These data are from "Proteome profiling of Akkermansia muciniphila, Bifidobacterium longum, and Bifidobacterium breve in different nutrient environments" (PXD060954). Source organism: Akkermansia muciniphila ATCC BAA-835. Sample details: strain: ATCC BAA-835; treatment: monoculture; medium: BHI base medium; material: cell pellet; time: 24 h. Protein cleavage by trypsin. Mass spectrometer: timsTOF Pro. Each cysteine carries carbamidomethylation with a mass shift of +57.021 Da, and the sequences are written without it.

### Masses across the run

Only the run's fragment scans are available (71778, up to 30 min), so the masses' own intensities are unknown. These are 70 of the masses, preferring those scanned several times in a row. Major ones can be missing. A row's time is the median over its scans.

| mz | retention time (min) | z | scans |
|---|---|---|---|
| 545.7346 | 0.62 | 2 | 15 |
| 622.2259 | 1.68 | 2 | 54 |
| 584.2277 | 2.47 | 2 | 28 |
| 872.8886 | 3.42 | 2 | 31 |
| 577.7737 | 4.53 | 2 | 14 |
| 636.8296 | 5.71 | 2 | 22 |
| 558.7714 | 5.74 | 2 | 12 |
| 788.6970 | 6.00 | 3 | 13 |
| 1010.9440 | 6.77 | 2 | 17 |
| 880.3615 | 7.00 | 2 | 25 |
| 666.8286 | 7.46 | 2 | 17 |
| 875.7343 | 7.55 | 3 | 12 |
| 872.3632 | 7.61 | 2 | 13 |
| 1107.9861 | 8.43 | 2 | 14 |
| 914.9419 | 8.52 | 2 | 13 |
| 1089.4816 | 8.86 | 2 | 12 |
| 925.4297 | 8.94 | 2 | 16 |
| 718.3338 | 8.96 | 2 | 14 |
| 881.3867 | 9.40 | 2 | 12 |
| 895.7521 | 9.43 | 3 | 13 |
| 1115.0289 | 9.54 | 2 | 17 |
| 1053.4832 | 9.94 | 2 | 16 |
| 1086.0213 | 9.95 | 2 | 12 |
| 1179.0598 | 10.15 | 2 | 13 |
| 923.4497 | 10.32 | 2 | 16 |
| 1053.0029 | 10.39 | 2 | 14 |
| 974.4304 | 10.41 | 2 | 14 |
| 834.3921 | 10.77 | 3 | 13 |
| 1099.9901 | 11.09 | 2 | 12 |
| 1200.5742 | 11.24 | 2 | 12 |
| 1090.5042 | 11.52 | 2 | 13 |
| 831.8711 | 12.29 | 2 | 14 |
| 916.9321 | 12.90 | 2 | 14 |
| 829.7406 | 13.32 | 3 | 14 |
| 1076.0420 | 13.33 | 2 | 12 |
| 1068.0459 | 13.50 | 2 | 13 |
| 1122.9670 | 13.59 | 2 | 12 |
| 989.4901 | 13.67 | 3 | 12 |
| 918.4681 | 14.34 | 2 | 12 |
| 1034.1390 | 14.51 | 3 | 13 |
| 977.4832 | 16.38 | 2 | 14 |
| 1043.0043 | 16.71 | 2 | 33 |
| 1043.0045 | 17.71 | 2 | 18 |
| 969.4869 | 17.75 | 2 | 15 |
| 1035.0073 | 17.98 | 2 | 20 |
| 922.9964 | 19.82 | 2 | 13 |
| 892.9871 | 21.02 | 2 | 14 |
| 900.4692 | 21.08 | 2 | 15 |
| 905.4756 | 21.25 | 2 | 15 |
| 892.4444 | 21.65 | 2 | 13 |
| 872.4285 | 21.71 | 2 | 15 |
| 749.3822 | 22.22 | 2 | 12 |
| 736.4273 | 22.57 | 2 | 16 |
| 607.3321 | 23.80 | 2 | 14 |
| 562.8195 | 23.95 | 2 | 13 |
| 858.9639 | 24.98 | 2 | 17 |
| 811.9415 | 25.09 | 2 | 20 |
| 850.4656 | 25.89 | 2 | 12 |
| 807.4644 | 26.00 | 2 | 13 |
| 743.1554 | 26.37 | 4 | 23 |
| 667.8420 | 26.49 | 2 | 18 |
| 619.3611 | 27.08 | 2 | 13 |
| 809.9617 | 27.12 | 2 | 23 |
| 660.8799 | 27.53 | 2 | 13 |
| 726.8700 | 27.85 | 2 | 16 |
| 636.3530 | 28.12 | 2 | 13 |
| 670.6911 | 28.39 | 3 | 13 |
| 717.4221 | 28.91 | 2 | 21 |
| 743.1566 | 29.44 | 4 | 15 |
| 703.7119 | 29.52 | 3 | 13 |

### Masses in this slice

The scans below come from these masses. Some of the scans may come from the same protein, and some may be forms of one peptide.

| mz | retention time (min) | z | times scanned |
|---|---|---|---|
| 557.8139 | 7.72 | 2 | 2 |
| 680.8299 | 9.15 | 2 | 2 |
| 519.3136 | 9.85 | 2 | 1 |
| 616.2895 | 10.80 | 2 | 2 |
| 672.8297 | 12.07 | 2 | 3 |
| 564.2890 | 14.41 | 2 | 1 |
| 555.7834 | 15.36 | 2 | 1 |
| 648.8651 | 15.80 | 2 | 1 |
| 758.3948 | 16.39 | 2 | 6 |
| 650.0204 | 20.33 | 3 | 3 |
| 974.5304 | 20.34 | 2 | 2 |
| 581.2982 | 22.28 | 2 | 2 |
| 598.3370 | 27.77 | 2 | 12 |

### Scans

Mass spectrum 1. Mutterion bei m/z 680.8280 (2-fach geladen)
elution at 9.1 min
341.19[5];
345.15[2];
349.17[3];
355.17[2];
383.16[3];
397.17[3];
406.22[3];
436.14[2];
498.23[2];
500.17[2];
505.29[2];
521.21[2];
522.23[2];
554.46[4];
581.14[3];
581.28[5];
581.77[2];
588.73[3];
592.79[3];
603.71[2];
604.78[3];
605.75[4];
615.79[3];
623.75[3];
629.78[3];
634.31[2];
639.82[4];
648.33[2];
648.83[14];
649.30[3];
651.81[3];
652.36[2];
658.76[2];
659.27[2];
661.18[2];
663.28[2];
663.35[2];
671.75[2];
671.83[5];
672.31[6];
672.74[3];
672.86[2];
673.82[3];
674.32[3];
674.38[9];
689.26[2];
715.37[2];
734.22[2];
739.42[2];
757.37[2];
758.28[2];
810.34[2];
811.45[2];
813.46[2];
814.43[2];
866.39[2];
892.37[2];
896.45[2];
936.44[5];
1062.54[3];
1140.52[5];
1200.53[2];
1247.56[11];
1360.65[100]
Top candidate: LSDSM(ox)HEGTVLR
Reliability: very likely, 90%
Peak assignments:
mz,ion
674.38,y6
811.45,y7
406.22,y7(2+)
1247.56,y11
615.79,y11-NH3(2+)
648.83,p-CH4SO(2+)
671.83,p-H2O(2+)
672.31,p-NH3(2+)
1360.65,p

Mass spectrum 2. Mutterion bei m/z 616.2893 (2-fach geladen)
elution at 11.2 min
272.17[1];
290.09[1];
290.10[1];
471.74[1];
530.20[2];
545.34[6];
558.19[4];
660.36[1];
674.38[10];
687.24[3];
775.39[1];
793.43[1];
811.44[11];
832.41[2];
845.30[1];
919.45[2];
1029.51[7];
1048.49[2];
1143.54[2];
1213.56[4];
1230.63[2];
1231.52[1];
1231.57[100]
Top candidate: SDSMHEGTVLR
Reliability: near certain, 99%
Peak assignments:
mz,ion
545.34,y5
674.38,y6
811.44,y7
471.74,y8(2+)
1029.51,y9
290.10,b3
558.19,b5
687.24,b6
845.30,b8
793.43,y7-H2O
530.20,a5
1231.57,p

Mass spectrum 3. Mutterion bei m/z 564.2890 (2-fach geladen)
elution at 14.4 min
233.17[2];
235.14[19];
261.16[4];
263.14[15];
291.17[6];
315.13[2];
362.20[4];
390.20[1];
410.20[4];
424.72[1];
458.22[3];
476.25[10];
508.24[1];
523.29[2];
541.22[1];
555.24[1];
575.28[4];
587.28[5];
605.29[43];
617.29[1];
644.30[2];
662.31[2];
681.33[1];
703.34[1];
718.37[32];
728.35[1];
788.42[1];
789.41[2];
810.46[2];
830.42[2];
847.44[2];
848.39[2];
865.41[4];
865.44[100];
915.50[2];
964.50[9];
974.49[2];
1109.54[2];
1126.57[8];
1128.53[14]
Top candidate: YVFIENASGK
Reliability: near certain, 99%
Peak assignments:
mz,ion
291.17,y3
362.20,y4
476.25,y5
605.29,y6
718.37,y7
865.44,y8
964.50,y9
263.14,b2
410.20,b3
523.29,b4
587.28,y6-H2O
847.44,y8-H2O
235.14,a2
233.17,int FI-CO
261.16,int FI
315.13,int ENA
390.20,int FIE

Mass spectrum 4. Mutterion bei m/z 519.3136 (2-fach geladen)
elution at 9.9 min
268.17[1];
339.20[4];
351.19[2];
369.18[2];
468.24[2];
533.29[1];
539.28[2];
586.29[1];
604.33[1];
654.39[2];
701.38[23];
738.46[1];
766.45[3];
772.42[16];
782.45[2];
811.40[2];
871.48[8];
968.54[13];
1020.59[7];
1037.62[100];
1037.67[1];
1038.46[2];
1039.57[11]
Top candidate: RVQTPLAPR
Reliability: very likely, 90%
Peak assignments:
mz,ion
654.39,y6
782.45,y7
766.45,b7
339.20,b6-H2O(2+)
1037.62,p

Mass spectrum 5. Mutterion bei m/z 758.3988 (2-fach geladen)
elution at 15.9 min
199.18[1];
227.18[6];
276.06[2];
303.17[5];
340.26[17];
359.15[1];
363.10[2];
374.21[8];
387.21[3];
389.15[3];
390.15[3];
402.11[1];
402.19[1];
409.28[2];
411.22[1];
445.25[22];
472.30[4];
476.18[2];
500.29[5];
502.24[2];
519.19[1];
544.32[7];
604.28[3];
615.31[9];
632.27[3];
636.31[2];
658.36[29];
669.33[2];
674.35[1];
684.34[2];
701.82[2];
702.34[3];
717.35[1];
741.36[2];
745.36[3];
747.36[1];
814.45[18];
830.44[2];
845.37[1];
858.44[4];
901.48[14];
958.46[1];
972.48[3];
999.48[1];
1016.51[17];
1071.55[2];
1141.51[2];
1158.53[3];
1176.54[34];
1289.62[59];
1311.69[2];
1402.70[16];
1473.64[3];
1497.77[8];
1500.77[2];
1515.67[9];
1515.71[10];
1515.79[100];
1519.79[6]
Top candidate: ILLCDSGVNVAAQR
Reliability: near certain, 99%
Peak assignments:
mz,ion
303.17,y2
374.21,y3
445.25,y4
544.32,y5
658.36,y6
814.45,y8
901.48,y9
1016.51,y10
1176.54,y11
1289.62,y12
1402.70,y13
227.18,b2
340.26,b3
500.29,b4
615.31,b5
702.34,b6
858.44,b8
972.48,b9
1071.55,b10
999.48,y10-NH3
1158.53,y11-H2O
636.31,y12-H2O(2+)
684.34,b6-H2O
741.36,b7-H2O
199.18,a2
472.30,a4
674.35,a6
830.44,a8
1515.79,p
276.06,int CD
363.10,int CDS
387.21,int LLC
389.15,int LCD
476.18,int LCDS

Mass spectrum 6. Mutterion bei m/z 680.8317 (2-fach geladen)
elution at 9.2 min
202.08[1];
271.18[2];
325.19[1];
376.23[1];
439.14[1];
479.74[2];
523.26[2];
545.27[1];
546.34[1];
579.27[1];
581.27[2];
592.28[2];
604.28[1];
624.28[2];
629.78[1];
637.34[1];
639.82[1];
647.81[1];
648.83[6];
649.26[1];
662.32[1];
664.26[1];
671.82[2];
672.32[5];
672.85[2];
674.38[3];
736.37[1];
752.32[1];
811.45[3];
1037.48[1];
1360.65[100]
Top candidate: LSDSM(ox)HEGTVLR
Reliability: very likely, 90%
Peak assignments:
mz,ion
674.38,y6
811.45,y7
479.74,y8(2+)
523.26,y9(2+)
624.28,y11(2+)
271.18,y2-NH3
592.28,y11-CH4SO(2+)
752.32,b7-CH4SO
648.83,p-CH4SO(2+)
671.82,p-H2O(2+)
672.32,p-NH3(2+)
1360.65,p

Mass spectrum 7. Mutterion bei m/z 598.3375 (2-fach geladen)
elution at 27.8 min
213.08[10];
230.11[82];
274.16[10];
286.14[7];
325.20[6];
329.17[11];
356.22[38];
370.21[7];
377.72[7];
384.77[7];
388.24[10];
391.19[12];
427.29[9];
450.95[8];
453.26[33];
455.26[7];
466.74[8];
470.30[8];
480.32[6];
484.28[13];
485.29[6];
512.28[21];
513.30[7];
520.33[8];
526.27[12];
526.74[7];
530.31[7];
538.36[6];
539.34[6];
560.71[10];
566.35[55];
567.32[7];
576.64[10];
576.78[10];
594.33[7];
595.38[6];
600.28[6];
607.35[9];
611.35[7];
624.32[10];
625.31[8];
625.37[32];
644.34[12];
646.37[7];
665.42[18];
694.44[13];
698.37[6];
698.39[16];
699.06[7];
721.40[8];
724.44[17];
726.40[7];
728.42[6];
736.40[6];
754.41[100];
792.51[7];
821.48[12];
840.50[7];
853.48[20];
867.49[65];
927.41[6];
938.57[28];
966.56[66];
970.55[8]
Top candidate: no peptide assigned

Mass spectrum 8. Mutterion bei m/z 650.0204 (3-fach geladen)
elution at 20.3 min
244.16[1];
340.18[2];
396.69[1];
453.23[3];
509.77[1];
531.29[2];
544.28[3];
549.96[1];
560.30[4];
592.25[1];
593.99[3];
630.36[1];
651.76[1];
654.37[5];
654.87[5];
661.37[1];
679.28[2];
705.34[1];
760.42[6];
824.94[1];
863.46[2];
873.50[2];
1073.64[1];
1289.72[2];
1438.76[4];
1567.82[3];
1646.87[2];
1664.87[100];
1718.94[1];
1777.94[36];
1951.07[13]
Top candidate: AVLPEMPHSIISIGGTTPK
Reliability: near certain, 99%
Peak assignments:
mz,ion
244.16,y2
560.30,y6
760.42,y8
873.50,y9
654.37,y13(2+)
1438.76,y14
1567.82,y15
1664.87,y16
1777.94,y17
1289.72,y13-H2O
1646.87,y16-H2O
340.18,int LPE
592.25,int PEMPH
679.28,int PEMPHS
654.87,y13(2+) 13C

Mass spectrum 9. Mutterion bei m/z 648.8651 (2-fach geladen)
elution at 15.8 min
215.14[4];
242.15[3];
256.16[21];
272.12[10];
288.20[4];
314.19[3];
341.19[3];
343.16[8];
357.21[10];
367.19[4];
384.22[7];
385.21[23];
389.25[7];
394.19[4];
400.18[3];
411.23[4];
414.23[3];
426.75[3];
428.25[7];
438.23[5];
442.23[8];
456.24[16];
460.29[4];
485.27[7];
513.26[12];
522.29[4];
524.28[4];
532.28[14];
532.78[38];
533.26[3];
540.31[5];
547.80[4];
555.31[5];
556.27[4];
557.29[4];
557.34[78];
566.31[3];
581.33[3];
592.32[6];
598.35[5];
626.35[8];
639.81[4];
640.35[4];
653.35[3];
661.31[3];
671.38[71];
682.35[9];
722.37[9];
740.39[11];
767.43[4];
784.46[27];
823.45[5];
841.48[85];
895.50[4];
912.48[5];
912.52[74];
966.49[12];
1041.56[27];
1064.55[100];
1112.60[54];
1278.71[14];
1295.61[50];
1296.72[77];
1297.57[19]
Top candidate: LAAEAGLNPATLR
Reliability: near certain, 99%
Peak assignments:
mz,ion
288.20,y2
389.25,y3
460.29,y4
557.34,y5
671.38,y6
784.46,y7
841.48,y8
912.52,y9
1041.56,y10
1112.60,y11
592.32,y12(2+)
256.16,b3
385.21,b4
456.24,b5
513.26,b6
626.35,b7
740.39,b8
540.31,y5-NH3
767.43,y7-NH3
384.22,y7-NH3(2+)
895.50,y9-NH3
547.80,y11-H2O(2+)
367.19,b4-H2O
438.23,b5-H2O
722.37,b8-H2O
357.21,a4
428.25,a5
485.27,a6
598.35,a7
640.35,p-NH3(2+)
1296.72,p
272.12,int AAE
343.16,int AAEA

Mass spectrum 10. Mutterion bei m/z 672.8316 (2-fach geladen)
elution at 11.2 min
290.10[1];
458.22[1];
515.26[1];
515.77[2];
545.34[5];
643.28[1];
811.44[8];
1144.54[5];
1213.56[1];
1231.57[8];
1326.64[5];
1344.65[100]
Top candidate: LSDSMHEGTVLR
Reliability: very likely, 90%
Peak assignments:
mz,ion
545.34,y5
811.44,y7
515.26,y9(2+)
1144.54,y10
1231.57,y11
1213.56,y11-H2O
1344.65,p
290.10,int SDS

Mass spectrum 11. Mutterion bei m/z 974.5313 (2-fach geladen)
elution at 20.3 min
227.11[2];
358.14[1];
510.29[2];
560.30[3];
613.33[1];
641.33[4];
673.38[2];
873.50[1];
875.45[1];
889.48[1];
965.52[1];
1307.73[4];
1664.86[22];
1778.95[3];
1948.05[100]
Same neutral mass as scan 8, in a different charge state and at about the same time. The peaks in common include scan 8's y6, y9 and y16.
Top candidate: AVLPEMPHSIISIGGTTPK
Reliability: very likely, 90%
Peak assignments:
mz,ion
560.30,y6
673.38,y7
873.50,y9
1307.73,y13
1664.86,y16
889.48,y17(2+)
510.29,b5
641.33,b6
875.45,b8
613.33,a6
965.52,p-H2O(2+)
1948.05,p
358.14,int PEM

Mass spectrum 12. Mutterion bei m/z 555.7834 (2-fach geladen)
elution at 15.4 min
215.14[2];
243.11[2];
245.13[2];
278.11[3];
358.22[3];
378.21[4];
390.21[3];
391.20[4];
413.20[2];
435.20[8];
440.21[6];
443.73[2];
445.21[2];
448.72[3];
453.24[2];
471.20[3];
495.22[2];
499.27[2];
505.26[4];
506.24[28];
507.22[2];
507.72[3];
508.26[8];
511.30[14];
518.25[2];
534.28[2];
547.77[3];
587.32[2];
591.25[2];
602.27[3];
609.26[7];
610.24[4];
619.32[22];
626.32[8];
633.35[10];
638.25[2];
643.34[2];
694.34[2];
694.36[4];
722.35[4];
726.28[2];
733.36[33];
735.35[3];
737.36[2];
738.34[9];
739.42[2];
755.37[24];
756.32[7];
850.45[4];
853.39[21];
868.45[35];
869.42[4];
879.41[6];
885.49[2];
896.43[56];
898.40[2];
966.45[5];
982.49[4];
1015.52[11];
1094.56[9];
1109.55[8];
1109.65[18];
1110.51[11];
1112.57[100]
Top candidate: TIYNIAMER
Reliability: near certain, 99%
Peak assignments:
mz,ion
435.20,y3
506.24,y4
619.32,y5
733.36,y6
896.43,y7
448.72,y7(2+)
505.26,y8(2+)
215.14,b2
378.21,b3
879.41,y7-NH3
440.21,y7-NH3(2+)
587.32,b5-H2O
391.20,int IYN
445.21,int IAME

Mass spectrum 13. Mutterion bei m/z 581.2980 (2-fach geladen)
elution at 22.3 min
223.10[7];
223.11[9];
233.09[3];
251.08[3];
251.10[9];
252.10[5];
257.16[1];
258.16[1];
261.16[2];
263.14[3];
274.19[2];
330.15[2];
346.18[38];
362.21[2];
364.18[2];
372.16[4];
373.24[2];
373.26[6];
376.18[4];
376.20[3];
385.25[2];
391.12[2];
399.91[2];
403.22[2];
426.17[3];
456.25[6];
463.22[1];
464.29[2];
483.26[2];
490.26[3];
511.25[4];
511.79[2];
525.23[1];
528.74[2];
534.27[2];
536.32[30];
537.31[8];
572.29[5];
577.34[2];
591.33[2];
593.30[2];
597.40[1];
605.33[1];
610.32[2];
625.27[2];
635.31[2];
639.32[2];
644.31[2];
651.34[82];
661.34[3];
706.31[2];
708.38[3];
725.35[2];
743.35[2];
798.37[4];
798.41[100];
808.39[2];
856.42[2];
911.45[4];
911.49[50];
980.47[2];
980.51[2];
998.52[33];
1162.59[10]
Top candidate: YSLFDYVVR
Reliability: near certain, 99%
Peak assignments:
mz,ion
274.19,y2
373.26,y3
536.32,y4
651.34,y5
798.41,y6
911.49,y7
456.25,y7(2+)
998.52,y8
251.10,b2
364.18,b3
511.25,b4
257.16,y2-NH3
980.51,y8-H2O
233.09,b2-H2O
346.18,b3-H2O
223.11,a2
483.26,a4
572.29,p-H2O(2+)
261.16,int LF
362.21,int YVV
376.18,int LFD
463.22,int SLFD
525.23,int FDYV

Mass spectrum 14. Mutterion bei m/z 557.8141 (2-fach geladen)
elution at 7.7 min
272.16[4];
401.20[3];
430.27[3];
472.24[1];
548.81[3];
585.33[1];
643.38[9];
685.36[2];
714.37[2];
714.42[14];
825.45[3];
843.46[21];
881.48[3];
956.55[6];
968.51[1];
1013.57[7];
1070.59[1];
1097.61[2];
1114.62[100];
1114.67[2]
Top candidate: TGIEAGRPVSK
Reliability: near certain, 99%
Peak assignments:
mz,ion
430.27,y4
643.38,y6
714.42,y7
843.46,y8
956.55,y9
1013.57,y10
272.16,b3
401.20,b4
472.24,b5
685.36,b7
881.48,b9
968.51,b10
825.45,y8-H2O
548.81,p-H2O(2+)
1114.62,p

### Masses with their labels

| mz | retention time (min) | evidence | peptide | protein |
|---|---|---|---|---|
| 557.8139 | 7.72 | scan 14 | TGIEAGRPVSK | Biotin/lipoyl attachment domain-containing protein (B2UQP4) |
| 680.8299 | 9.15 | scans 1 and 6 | LSDSM(ox)HEGTVLR | Biotin/lipoyl attachment domain-containing protein (B2UQP4) |
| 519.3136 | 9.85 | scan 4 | RVQTPLAPR | Biotin/lipoyl attachment domain-containing protein (B2UQP4) |
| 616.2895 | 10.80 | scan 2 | SDSMHEGTVLR | Biotin/lipoyl attachment domain-containing protein (B2UQP4) |
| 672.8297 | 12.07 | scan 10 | LSDSMHEGTVLR | Biotin/lipoyl attachment domain-containing protein (B2UQP4) |
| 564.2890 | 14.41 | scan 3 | YVFIENASGK | Biotin/lipoyl attachment domain-containing protein (B2UQP4) |
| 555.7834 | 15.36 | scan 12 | TIYNIAMER | Biotin/lipoyl attachment domain-containing protein (B2UQP4) |
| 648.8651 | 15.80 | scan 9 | LAAEAGLNPATLR | Biotin/lipoyl attachment domain-containing protein (B2UQP4) |
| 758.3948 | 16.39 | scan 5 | ILLCDSGVNVAAQR | Biotin/lipoyl attachment domain-containing protein (B2UQP4) |
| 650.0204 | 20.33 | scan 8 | AVLPEMPHSIISIGGTTPK | Biotin/lipoyl attachment domain-containing protein (B2UQP4) |
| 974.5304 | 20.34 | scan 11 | AVLPEMPHSIISIGGTTPK | Biotin/lipoyl attachment domain-containing protein (B2UQP4) |
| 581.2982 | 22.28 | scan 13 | YSLFDYVVR | Biotin/lipoyl attachment domain-containing protein (B2UQP4) |
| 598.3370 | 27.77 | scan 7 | unassigned | - |

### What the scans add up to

- Scans 1, 2, 3, 4, 5, 6, 8, 9, 10, 11, 12, 13 and 14: 10 peptides of Biotin/lipoyl attachment domain-containing protein (Amuc_0947, B2UQP4). These scans cover residues 10-21, 102-114, 140-148, 190-198, 229-247 and 265-308 of its 346 residues.